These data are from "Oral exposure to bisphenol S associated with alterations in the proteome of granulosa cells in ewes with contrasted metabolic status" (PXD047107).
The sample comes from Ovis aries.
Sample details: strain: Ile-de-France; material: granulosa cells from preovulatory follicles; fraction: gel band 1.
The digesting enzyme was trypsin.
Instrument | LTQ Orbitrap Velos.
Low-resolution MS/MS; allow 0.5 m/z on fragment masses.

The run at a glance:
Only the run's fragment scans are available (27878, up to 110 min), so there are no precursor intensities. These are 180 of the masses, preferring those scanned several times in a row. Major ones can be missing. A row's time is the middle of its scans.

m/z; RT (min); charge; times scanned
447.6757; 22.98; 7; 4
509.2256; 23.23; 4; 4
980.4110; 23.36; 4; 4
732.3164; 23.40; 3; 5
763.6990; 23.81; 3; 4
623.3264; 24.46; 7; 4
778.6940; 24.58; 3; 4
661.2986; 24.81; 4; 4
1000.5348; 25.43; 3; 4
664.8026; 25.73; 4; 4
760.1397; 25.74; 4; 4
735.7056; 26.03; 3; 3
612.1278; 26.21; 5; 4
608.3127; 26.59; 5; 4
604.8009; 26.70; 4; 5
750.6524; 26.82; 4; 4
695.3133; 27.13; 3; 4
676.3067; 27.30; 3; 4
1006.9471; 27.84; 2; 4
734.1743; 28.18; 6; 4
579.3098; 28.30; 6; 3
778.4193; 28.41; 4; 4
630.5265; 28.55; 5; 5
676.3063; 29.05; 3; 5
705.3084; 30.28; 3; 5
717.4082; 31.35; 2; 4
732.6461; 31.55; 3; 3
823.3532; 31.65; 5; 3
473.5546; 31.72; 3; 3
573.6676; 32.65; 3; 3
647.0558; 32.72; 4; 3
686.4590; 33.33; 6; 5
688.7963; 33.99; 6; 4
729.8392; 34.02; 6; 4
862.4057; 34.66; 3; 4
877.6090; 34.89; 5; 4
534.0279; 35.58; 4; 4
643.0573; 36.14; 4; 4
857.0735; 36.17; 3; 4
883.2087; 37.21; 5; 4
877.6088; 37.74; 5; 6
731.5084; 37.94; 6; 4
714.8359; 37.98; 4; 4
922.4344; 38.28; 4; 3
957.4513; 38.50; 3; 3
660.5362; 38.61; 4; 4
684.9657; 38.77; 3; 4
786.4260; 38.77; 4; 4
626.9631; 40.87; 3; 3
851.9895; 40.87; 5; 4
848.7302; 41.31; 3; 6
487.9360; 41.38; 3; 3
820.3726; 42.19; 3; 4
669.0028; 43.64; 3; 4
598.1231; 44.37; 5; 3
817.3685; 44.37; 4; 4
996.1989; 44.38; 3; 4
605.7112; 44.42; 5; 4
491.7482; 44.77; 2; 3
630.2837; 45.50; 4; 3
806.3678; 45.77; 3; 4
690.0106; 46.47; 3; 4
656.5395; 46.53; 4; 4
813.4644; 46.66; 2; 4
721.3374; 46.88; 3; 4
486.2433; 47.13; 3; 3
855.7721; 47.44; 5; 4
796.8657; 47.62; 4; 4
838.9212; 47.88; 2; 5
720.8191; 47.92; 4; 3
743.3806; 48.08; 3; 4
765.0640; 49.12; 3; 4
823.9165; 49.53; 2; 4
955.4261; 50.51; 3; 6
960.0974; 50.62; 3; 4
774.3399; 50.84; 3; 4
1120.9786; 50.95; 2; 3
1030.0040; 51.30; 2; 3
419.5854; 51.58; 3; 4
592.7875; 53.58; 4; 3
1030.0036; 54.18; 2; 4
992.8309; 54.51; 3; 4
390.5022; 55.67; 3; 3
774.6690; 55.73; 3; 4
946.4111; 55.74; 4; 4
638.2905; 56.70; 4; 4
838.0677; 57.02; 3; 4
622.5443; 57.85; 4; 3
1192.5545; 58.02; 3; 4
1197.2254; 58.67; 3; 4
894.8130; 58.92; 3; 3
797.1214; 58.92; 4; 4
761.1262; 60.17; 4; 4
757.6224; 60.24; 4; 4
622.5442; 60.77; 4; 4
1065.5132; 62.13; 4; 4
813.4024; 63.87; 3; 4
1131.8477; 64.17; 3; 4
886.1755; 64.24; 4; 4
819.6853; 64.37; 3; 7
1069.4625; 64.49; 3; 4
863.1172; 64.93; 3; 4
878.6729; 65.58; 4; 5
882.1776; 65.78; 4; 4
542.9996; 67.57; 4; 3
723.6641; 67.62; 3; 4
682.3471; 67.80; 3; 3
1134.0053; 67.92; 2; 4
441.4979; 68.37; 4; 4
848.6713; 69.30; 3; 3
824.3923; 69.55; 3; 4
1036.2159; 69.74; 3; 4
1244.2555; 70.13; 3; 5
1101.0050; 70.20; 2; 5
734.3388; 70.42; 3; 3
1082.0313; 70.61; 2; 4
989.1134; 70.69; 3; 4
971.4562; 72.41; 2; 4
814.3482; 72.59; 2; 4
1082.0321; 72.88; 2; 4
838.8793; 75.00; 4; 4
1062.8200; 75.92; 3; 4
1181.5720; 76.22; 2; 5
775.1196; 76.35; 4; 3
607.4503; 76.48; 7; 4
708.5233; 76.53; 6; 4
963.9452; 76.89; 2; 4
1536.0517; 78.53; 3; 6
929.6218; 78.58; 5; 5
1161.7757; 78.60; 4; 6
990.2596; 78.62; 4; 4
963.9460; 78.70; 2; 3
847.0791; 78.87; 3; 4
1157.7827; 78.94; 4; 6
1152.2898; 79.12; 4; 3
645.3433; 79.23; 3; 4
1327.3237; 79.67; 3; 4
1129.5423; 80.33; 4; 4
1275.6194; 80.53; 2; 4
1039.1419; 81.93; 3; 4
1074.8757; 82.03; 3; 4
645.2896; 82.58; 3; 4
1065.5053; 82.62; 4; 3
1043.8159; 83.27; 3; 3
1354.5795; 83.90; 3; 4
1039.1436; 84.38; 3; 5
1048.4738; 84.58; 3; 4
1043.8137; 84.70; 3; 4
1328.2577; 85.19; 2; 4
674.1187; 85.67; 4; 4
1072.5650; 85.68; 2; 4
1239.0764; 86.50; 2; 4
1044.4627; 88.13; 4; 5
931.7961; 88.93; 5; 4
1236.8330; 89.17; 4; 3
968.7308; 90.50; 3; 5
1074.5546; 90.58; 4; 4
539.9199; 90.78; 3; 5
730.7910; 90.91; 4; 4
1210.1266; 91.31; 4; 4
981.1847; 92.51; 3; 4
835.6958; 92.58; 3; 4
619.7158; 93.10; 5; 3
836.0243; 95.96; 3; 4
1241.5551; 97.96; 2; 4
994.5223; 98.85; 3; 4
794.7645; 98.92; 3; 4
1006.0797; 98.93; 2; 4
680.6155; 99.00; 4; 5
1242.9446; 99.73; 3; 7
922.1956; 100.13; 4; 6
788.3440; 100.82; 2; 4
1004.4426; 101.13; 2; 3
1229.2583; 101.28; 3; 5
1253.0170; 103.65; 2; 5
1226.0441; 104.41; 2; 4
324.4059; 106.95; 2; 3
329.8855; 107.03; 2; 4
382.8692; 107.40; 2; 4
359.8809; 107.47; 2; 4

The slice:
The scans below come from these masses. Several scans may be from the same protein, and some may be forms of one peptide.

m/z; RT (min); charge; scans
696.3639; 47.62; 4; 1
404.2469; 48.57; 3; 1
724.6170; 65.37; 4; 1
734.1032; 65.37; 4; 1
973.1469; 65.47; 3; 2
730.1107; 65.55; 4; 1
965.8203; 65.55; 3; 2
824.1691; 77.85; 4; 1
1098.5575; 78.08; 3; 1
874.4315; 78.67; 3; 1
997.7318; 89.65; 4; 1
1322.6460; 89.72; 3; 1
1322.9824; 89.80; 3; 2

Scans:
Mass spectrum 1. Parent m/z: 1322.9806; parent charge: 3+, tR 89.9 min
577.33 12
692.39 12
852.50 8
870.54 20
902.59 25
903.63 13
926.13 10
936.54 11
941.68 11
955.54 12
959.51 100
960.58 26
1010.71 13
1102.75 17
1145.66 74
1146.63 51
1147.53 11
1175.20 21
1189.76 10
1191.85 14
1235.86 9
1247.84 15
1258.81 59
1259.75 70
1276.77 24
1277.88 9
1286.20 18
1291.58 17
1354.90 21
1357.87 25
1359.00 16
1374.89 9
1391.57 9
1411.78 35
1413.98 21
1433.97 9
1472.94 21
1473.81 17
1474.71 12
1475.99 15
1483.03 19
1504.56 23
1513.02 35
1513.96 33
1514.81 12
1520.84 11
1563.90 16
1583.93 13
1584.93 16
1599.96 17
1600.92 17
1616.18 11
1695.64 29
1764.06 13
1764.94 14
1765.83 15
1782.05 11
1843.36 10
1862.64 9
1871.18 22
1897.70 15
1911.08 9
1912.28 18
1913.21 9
Leading candidate: LLLQ(deam)DTDRFSSHVSGTLGQFYQDVLWGPLDTADDR
Posterior probability: 40%
Other possibilities: LLLQDTDRFSSHVSGTLGQFYQDVLWGPLDTADDR at M+1 15%; LLLQDTDRFSSHVSGTLGQ(deam)FYQDVLWGPLDTADDR 10%; something else 35%
From: Inter-alpha-trypsin inhibitor heavy chain H4 (JEQ12_008387, A0A835ZW72), if the peptide is right
Annotated peaks under the best match:
577.33 y5
692.39 y6
902.59 y8
903.63 y8 iso1
936.54 b17²⁺
941.68 y9-H2O or b25³⁺
959.51 y9
960.58 y9 iso1
1102.75 b20²⁺
1145.66 y10
1146.63 y10 iso1
1175.20 b21-H2O²⁺ or y21-H2O²⁺
1258.81 y11
1259.75 b11-H2O
1357.87 y12
1359.00 y12 iso1
1411.78 b25²⁺
1472.94 y13
1473.81 y13 iso1
1583.93 b14-NH3 or y14-NH3
1600.92 y14 or b14
1764.06 y15
1764.94 y15 iso1
1782.05 b32²⁺
1871.18 y33²⁺
1911.08 y16

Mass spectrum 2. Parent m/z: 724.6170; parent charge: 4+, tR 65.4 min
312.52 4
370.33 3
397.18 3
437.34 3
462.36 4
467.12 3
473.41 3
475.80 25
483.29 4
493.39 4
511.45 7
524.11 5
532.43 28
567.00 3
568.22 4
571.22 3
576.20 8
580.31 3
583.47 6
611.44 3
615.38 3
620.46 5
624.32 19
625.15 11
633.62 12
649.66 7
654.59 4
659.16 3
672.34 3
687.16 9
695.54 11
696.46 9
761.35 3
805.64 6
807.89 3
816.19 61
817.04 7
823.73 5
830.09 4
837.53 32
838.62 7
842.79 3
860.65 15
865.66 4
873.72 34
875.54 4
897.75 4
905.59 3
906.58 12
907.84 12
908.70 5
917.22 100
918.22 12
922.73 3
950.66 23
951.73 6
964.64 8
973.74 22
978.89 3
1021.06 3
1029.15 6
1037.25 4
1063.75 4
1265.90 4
Leading candidate: RPQELVNLLSDPDQGVEVTGHYETAK
Posterior probability: 99%
From: Inter-alpha-trypsin inhibitor heavy chain H4 (JEQ12_008387, A0A835ZW72)
Annotated peaks:
475.80 b8²⁺
493.39 b4-H2O
511.45 b4
532.43 b9²⁺
611.44 y5
624.32 b5
633.62 b11²⁺
687.16 y19³⁺
695.54 a6
816.19 y15²⁺
837.53 b7
838.62 b7 iso1
873.72 y16²⁺
906.58 y8
917.22 y17²⁺
950.66 b8
951.73 b8 iso1
964.64 y18-H2O²⁺
973.74 y18²⁺
1063.75 b9
1265.90 b11

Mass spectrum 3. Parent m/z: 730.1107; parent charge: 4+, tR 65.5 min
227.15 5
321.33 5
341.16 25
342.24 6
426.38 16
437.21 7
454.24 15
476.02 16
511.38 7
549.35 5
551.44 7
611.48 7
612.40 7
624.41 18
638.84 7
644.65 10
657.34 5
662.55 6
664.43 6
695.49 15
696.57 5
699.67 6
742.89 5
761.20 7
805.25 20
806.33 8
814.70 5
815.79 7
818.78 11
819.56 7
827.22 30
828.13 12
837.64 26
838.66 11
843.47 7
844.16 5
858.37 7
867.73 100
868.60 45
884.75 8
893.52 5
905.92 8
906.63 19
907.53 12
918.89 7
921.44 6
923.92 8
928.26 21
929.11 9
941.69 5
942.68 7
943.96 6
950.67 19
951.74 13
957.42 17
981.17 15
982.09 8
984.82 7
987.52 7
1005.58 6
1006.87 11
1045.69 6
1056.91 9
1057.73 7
Compared with scan 2, this peptide measures about 21.97 Da heavier. Shared peaks include scan 2's b4, b5, b7, b8, b8²⁺, y5 and y8. Moved by the same mass, divided by the ion's charge: that scan's y15²⁺ to 827.22, y17²⁺ to 928.26, y18²⁺ to 984.82.
Leading candidate: RPQELVNLLSDPDQGVEVTGHYETAK, carrying a sodium ion in place of a proton (+21.982 Da) at an undetermined site
Posterior probability: 90%
From: Inter-alpha-trypsin inhibitor heavy chain H4 (JEQ12_008387, A0A835ZW72)
Annotated peaks:
476.02 b8²⁺
511.38 b4
611.48 y5
624.41 b5
695.49 a6
814.70 b14²⁺
827.22 y15²⁺
837.64 b7
838.66 b7 iso1
906.63 y8
907.53 y8 iso1
928.26 y17²⁺
950.67 b8
951.74 b8 iso1
957.42 b17²⁺
984.82 y18²⁺
987.52 y9-H2O
1005.58 y9
1006.87 b18²⁺
1045.69 b9-H2O

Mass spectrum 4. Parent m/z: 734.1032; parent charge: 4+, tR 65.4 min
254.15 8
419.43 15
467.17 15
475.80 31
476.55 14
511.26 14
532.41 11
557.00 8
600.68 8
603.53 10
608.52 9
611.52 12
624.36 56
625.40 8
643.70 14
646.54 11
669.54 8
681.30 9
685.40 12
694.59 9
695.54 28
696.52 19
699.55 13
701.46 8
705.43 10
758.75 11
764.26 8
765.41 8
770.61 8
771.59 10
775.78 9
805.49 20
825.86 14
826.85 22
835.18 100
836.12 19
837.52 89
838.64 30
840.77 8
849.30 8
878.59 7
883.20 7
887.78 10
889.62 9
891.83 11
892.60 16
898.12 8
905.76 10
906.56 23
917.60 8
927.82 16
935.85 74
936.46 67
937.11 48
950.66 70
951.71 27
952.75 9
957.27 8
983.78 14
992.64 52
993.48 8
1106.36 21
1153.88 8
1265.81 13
Compared with scan 2, the neutral mass is about 37.94 Da heavier. The peaks in common include that scan's b4, b7, b8, b8²⁺, b9²⁺, b11, y5 and y8. Moved by the same mass, divided by the ion's charge: that scan's y15²⁺ to 835.18, y16²⁺ to 892.60, y17²⁺ to 935.85, y18²⁺ to 992.64.
Leading candidate: RPQELVNLLSDPDQGVEVTGHYETAK + a calcium ion in place of two protons (+37.947 Da) (site open)
Posterior probability: 90%
From: Inter-alpha-trypsin inhibitor heavy chain H4 (JEQ12_008387, A0A835ZW72)
Annotated peaks:
254.15 b2
419.43 b7²⁺
475.80 b8²⁺
511.26 b4
532.41 b9²⁺
557.00 y15³⁺
611.52 y5
624.36 b5 or y17³⁺
695.54 a6
705.43 b6-H2O
758.75 b13²⁺
805.49 y7
835.18 y15²⁺
837.52 b7
838.64 b7 iso1
892.60 y16²⁺
906.56 y8
935.85 y17²⁺
950.66 b8
951.71 b8 iso1
992.64 y18²⁺
1106.36 y20²⁺
1153.88 b21-NH3²⁺
1265.81 b11

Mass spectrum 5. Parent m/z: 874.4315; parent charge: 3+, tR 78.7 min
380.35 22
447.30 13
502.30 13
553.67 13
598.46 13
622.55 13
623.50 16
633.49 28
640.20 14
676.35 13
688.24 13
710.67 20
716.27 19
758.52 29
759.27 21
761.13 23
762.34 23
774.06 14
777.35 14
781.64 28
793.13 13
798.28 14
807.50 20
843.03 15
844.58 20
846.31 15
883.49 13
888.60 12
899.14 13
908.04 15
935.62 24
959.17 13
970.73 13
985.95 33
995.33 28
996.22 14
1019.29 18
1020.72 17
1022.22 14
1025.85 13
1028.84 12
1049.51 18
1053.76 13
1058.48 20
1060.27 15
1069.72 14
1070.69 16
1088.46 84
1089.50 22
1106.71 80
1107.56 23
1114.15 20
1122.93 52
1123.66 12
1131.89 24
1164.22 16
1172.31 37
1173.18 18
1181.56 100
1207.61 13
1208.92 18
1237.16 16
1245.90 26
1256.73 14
Leading candidate: ELKLDYQESPPGKEISC(pam)WSVEL
Posterior probability: 40%
Other possibilities: something else 60%
From: Inter-alpha-trypsin inhibitor heavy chain H4 (JEQ12_008387, A0A835ZW72), if the peptide is right
Annotated peaks:
447.30 y4
633.49 y5
758.52 y13²⁺
807.50 y6
908.04 b16²⁺
985.95 b17-H2O²⁺
995.33 b17²⁺
1069.72 y18²⁺
1088.46 b18²⁺
1106.71 b9
1107.56 b9 iso1
1122.93 b19-H2O²⁺
1131.89 b19²⁺
1172.31 b20-H2O²⁺
1181.56 b20²⁺
1245.90 b21²⁺

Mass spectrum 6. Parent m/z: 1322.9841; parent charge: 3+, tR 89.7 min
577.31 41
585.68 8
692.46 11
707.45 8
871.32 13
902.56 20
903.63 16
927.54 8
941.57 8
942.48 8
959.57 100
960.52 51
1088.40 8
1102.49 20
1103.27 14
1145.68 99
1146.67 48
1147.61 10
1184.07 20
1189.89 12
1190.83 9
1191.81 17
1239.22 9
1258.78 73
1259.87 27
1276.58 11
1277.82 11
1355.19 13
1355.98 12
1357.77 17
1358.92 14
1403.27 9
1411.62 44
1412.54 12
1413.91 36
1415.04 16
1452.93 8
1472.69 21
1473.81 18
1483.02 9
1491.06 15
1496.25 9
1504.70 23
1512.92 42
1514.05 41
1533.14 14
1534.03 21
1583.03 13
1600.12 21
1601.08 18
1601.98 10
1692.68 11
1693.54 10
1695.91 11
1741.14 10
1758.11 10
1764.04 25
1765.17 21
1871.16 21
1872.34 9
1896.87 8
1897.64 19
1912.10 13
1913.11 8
Leading candidate: LLLQ(deam)DTDRFSSHVSGTLGQFYQDVLWGPLDTADDR
Posterior probability: 50%
Other possibilities: LLLQDTDRFSSHVSGTLGQFYQ(deam)DVLWGPLDTADDR 10%; LLLQDTDRFSSHVSGTLGQ(deam)FYQDVLWGPLDTADDR 10%; something else 30%
Same sequence; the site is what is uncertain.
From: Inter-alpha-trypsin inhibitor heavy chain H4 (JEQ12_008387, A0A835ZW72), if the peptide is right
Annotated peaks under the best match:
577.31 y5
692.46 y6
902.56 y8
941.57 y9-H2O or b25³⁺
959.57 y9
960.52 y9 iso1
1145.68 y10
1146.67 y10 iso1
1184.07 y21²⁺ or b21²⁺
1239.22 b22-H2O²⁺
1258.78 y11
1259.87 y11 iso1
1355.19 b24²⁺
1357.77 y12
1358.92 y12 iso1
1411.62 b25²⁺
1472.69 y13
1473.81 y13 iso1
1504.70 b26²⁺
1583.03 b14-H2O or y14-H2O
1692.68 y30²⁺
1695.91 b30²⁺
1741.14 y31-H2O²⁺ or b16-H2O
1764.04 y15
1765.17 y15 iso1
1871.16 y33²⁺
1896.87 b34²⁺

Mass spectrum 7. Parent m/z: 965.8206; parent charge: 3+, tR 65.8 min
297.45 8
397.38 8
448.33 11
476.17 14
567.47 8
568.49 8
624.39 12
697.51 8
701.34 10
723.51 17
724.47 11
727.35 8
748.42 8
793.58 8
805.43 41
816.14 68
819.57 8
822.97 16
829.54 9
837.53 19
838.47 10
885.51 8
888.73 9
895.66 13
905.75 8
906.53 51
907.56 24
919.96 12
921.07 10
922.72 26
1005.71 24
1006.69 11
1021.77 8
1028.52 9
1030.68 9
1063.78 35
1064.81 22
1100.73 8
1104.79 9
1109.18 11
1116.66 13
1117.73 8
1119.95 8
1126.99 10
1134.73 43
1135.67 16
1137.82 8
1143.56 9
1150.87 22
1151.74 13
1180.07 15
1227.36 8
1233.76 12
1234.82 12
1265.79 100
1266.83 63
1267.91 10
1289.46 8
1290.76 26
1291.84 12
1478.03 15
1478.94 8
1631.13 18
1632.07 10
Same neutral mass as scan 2, in a different charge state and at about the same time. Shared peaks include scan 2's b5, b7, b8²⁺, b9, b11, y8 and y15²⁺.
Leading candidate: RPQELVNLLSDPDQGVEVTGHYETAK
Posterior probability: 99%
From: Inter-alpha-trypsin inhibitor heavy chain H4 (JEQ12_008387, A0A835ZW72)
Annotated peaks:
448.33 y4
476.17 b8²⁺
624.39 b5
723.51 b6
748.42 y6
805.43 y7
816.14 y15²⁺
819.57 b7-H2O
837.53 b7
838.47 b7 iso1
906.53 y8
907.56 y8 iso1
922.72 a8
1005.71 y9
1006.69 y9 iso1
1063.78 b9
1064.81 b9 iso1
1116.66 y10-H2O
1134.73 y10
1135.67 y10 iso1
1143.56 b21²⁺
1150.87 b10
1151.74 b10 iso1
1233.76 y11
1265.79 b11
1266.83 b11 iso1
1289.46 b23²⁺
1290.76 y12
1291.84 y12 iso1
1478.03 b13
1478.94 b13 iso1
1631.13 y15
1632.07 y15 iso1

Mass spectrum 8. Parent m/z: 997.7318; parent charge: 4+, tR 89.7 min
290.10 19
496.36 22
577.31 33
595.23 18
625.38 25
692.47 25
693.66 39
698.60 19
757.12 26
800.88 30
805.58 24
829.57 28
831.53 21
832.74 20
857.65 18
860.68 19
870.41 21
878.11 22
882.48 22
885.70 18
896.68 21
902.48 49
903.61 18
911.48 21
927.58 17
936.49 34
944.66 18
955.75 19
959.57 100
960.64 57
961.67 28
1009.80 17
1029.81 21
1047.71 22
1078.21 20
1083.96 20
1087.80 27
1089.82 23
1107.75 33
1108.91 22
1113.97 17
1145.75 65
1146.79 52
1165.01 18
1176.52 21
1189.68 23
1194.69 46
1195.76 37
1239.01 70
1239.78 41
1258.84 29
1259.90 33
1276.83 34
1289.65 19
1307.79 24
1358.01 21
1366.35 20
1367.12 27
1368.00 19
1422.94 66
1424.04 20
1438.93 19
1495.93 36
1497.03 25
Leading candidate: no confident match

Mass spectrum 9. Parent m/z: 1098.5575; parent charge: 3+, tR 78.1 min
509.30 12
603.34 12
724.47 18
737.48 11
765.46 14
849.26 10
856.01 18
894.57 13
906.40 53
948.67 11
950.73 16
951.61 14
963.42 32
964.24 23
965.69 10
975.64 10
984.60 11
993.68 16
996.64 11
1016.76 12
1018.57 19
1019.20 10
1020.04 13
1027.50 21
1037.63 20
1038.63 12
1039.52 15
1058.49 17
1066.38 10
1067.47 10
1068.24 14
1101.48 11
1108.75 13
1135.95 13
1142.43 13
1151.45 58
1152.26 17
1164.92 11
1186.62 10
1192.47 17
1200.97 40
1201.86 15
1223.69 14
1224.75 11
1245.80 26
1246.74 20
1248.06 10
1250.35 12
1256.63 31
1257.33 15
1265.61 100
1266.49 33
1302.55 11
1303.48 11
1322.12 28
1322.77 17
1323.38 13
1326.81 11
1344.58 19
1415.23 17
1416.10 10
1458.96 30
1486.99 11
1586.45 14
Leading candidate: AC(cam)FSWIEVTFQNPQLQVHASPEHVVITR
Posterior probability: 99%
From: Inter-alpha-trypsin inhibitor heavy chain H4 (JEQ12_008387, A0A835ZW72)
Annotated peaks:
724.47 y6
765.46 b6
894.57 b7
906.40 y16²⁺
950.73 y8
963.42 y17²⁺
975.64 b16²⁺ or b8-H2O
993.68 b8
1027.50 y18²⁺
1037.63 y9
1038.63 y9 iso1
1108.75 y10
1151.45 y20²⁺
1200.97 y21²⁺
1223.69 b10-H2O
1224.75 b10-H2O iso1
1245.80 y11
1246.74 y11 iso1
1265.61 y22²⁺
1322.12 y23²⁺
1326.81 y12-H2O
1415.23 y24²⁺

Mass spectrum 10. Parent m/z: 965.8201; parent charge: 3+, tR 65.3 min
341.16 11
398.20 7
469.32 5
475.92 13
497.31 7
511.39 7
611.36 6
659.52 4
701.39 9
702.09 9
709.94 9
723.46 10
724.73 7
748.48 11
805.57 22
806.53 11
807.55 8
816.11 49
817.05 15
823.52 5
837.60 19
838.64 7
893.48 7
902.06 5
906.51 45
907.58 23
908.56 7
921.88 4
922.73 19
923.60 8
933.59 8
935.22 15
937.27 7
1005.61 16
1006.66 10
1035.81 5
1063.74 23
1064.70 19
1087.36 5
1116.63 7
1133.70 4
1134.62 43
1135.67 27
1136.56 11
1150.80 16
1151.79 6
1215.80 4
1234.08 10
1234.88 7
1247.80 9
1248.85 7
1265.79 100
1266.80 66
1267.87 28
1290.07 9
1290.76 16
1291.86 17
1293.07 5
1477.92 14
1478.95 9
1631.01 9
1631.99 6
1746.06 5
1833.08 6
Same neutral mass as scan 2, at another charge and at about the same time. The peaks in common include that scan's b4, b7, b8²⁺, b9, b11, y5, y8 and y15²⁺.
Leading candidate: RPQELVNLLSDPDQGVEVTGHYETAK
Posterior probability: 99%
From: Inter-alpha-trypsin inhibitor heavy chain H4 (JEQ12_008387, A0A835ZW72)
Annotated peaks:
475.92 b8²⁺
511.39 b4
611.36 y5
709.94 y13²⁺
723.46 b6
748.48 y6
805.57 y7
806.53 y7 iso1
816.11 y15²⁺
837.60 b7
838.64 b7 iso1
906.51 y8
907.58 y8 iso1
922.73 a8
933.59 b8-NH3
937.27 b17-H2O²⁺
1005.61 y9
1006.66 y9 iso1
1035.81 a9
1063.74 b9
1064.70 b9 iso1
1087.36 y20²⁺
1116.63 y10-H2O
1133.70 b10-NH3
1134.62 y10
1135.67 y10 iso1
1150.80 b10
1151.79 b10 iso1
1247.80 b11-H2O
1248.85 b11-H2O iso1
1265.79 b11
1266.80 b11 iso1
1290.76 y12
1477.92 b13
1478.95 b13 iso1
1631.01 y15
1631.99 y15 iso1
1746.06 y16
1833.08 y17

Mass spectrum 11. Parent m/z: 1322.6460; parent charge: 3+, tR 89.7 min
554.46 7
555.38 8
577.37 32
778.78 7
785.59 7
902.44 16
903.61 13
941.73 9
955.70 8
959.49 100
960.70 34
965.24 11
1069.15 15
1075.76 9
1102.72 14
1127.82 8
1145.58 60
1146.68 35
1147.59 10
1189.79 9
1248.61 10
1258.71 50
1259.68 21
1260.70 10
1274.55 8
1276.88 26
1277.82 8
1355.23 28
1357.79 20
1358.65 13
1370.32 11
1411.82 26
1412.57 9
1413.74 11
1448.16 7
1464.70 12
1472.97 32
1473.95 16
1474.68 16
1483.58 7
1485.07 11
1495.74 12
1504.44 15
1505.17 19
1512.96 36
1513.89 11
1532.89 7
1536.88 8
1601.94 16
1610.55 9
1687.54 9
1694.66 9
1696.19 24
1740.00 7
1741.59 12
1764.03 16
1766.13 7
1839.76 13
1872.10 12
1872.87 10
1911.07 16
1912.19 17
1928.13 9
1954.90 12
Leading candidate: LLLQDTDRFSSHVSGTLGQFYQDVLWGPLDTADDR
Posterior probability: 90%
From: Inter-alpha-trypsin inhibitor heavy chain H4 (JEQ12_008387, A0A835ZW72)
Annotated peaks:
555.38 a5
577.37 y5
902.44 y8
959.49 y9
1102.72 b9
1145.58 y10
1146.68 y10 iso1
1189.79 b10
1258.71 y11
1259.68 y11 iso1
1276.88 b11
1277.82 b11 iso1
1357.79 y12
1358.65 y12 iso1
1413.74 b12
1472.97 y13
1473.95 y13 iso1
1504.44 b26²⁺
1512.96 b13
1513.89 b13 iso1
1532.89 b27²⁺
1740.00 b16-H2O
1764.03 y15
1911.07 y16
1912.19 y16 iso1
1928.13 b18

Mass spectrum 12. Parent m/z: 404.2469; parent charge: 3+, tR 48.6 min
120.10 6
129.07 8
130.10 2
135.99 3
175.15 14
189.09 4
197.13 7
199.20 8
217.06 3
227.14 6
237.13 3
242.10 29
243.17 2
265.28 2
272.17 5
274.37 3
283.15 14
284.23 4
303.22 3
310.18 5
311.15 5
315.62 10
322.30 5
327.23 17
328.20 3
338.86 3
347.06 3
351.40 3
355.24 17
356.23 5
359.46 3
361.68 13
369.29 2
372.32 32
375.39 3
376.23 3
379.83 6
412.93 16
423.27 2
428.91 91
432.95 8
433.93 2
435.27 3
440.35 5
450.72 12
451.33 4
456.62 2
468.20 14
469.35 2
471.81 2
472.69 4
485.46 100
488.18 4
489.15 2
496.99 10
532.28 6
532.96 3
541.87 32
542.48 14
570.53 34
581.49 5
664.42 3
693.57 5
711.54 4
Leading candidate: AGLLLLSRPDR
Posterior probability: 99%
From: Inter-alpha-trypsin inhibitor heavy chain H4 (JEQ12_008387, A0A835ZW72)
Annotated peaks:
129.07 b2
175.15 y1
242.10 b3
315.62 y5²⁺
327.23 a4
355.24 b4
356.23 b4 iso1
361.68 y9³⁺
372.32 y6²⁺
412.93 b8²⁺
428.91 y7²⁺
468.20 b5
469.35 b5 iso1
485.46 y8²⁺
541.87 y9²⁺
570.53 y10²⁺
581.49 b6

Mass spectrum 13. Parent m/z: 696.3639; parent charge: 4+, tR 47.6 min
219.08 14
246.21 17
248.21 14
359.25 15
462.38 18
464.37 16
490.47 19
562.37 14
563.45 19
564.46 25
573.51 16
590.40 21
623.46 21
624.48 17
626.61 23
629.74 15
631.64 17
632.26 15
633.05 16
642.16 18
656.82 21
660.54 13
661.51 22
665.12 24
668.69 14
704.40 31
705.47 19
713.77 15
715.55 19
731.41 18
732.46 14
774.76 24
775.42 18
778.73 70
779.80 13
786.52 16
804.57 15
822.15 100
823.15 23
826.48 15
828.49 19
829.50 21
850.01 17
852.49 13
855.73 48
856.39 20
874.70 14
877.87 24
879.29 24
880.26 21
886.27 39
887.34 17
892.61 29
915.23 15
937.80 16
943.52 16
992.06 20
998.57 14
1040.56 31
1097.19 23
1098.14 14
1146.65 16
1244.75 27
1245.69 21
Leading candidate: FADQKNPPNQSSSERPPSLLVIETK
Posterior probability: 99%
From: U2 snRNP-associated SURP motif-containing protein (JEQ12_001737, A0A836AFS5)
Annotated peaks:
219.08 b2
248.21 y2
359.25 y3-H2O
462.38 b4
490.47 y4 or y13³⁺
590.40 b5
704.40 b6
705.47 b6 iso1
774.76 y21³⁺
778.73 y14²⁺
822.15 y15²⁺
855.73 y23³⁺
886.27 y16²⁺
892.61 b16²⁺
1097.19 y20²⁺

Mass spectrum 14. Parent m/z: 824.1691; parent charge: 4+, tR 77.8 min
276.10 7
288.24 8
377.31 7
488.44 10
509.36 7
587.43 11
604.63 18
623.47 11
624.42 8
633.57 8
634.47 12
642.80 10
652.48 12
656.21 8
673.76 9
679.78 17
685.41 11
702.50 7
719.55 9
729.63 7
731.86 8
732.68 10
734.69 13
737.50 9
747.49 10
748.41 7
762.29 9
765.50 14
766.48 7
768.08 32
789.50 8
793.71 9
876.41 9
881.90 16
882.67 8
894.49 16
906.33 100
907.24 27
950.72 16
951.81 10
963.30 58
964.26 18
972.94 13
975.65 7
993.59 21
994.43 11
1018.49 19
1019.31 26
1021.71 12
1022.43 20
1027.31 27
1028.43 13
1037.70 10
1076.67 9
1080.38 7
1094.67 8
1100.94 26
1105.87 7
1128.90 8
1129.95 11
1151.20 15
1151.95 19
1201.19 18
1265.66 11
The same neutral mass as scan 9, at another charge and at about the same time. Recurring here: that scan's b8, y8, y9, y16²⁺, y17²⁺, y18²⁺, y20²⁺ and y22²⁺.
Leading candidate: AC(cam)FSWIEVTFQNPQLQVHASPEHVVITR
Posterior probability: 99%
From: Inter-alpha-trypsin inhibitor heavy chain H4 (JEQ12_008387, A0A835ZW72)
Annotated peaks:
276.10 y2
488.44 y4
587.43 y5
604.63 y16³⁺
623.47 y11²⁺
642.80 y17³⁺
652.48 b5
685.41 y18³⁺ or b11²⁺
747.49 b6-H2O
765.50 b6
766.48 b6 iso1
768.08 y20³⁺
793.71 y14²⁺
876.41 b7-H2O
881.90 y23³⁺
894.49 b7
906.33 y16²⁺
950.72 y8
951.81 y8 iso1
963.30 y17²⁺
972.94 y25³⁺
993.59 b8
994.43 b8 iso1
1027.31 y18²⁺
1037.70 y9
1076.67 b9-H2O
1094.67 b9
1100.94 y19²⁺
1151.20 y20²⁺
1265.66 y22²⁺

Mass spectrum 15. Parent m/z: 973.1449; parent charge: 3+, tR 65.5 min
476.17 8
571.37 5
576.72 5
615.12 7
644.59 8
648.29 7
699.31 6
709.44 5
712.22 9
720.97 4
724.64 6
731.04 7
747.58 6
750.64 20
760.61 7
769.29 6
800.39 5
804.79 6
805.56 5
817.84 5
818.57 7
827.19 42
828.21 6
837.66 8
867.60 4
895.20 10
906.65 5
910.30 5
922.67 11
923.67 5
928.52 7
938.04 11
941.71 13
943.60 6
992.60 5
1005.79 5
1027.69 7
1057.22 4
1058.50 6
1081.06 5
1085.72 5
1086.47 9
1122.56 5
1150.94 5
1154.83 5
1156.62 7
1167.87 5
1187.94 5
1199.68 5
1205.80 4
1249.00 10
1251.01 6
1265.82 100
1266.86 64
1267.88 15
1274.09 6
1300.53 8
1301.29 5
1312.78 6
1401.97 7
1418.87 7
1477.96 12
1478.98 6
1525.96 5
Leading candidate: RPQELVNLLSDPDQGVEVTGHYETAK, carrying a sodium ion in place of a proton (+21.982 Da) at an undetermined site
Posterior probability: 40%
Other possibilities: something else 60%
From: Inter-alpha-trypsin inhibitor heavy chain H4 (JEQ12_008387, A0A835ZW72), if the peptide is right
Annotated peaks:
712.22 y13-H2O²⁺
720.97 y13²⁺
827.19 y15²⁺
837.66 b7
906.65 y8
922.67 a8
1005.79 y9
1057.22 b19²⁺
1085.72 b20²⁺
1150.94 b10
1156.62 y10
1265.82 b11
1266.86 b11 iso1
1312.78 y12
1477.96 b13
1478.98 b13 iso1

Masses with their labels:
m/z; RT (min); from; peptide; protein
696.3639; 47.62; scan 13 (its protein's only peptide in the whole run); FADQKNPPNQSSSERPPSLLVIETK; U2 snRNP-associated SURP motif-containing protein (A0A836AFS5) (rests on one peptide)
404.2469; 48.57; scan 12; AGLLLLSRPDR; Inter-alpha-trypsin inhibitor heavy chain H4 (A0A835ZW72)
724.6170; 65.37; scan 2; RPQELVNLLSDPDQGVEVTGHYETAK; Inter-alpha-trypsin inhibitor heavy chain H4 (A0A835ZW72)
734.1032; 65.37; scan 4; RPQELVNLLSDPDQGVEVTGHYETAK with a calcium ion in place of two protons (+37.947 Da); the site is not settled; Inter-alpha-trypsin inhibitor heavy chain H4 (A0A835ZW72)
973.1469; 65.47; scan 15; RPQELVNLLSDPDQGVEVTGHYETAK, carrying a sodium ion in place of a proton (+21.982 Da) at an undetermined site (only a guess); Inter-alpha-trypsin inhibitor heavy chain H4 (A0A835ZW72), if the peptide is right
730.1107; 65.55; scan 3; RPQELVNLLSDPDQGVEVTGHYETAK plus a sodium ion in place of a proton (+21.982 Da), site not determined; Inter-alpha-trypsin inhibitor heavy chain H4 (A0A835ZW72)
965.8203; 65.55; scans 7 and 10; RPQELVNLLSDPDQGVEVTGHYETAK; Inter-alpha-trypsin inhibitor heavy chain H4 (A0A835ZW72)
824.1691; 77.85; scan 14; AC(cam)FSWIEVTFQNPQLQVHASPEHVVITR; Inter-alpha-trypsin inhibitor heavy chain H4 (A0A835ZW72)
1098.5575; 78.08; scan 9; AC(cam)FSWIEVTFQNPQLQVHASPEHVVITR; Inter-alpha-trypsin inhibitor heavy chain H4 (A0A835ZW72)
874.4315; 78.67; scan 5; ELKLDYQESPPGKEISC(pam)WSVEL (only a guess); Inter-alpha-trypsin inhibitor heavy chain H4 (A0A835ZW72), if the peptide is right
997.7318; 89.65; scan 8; unknown; -
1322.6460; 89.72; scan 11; LLLQDTDRFSSHVSGTLGQFYQDVLWGPLDTADDR; Inter-alpha-trypsin inhibitor heavy chain H4 (A0A835ZW72)
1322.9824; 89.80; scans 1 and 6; LLLQ(deam)DTDRFSSHVSGTLGQFYQDVLWGPLDTADDR (uncertain); Inter-alpha-trypsin inhibitor heavy chain H4 (A0A835ZW72), if the peptide is right

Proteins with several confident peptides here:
- Scans 2, 3, 4, 7, 9, 10, 11, 12 and 14: 4 peptides of Inter-alpha-trypsin inhibitor heavy chain H4 (JEQ12_008387, A0A835ZW72). These scans cover residues 726-779, 806-816 and 833-867 of its 904 residues. Scans 1, 5, 6 and 15 may belong here too.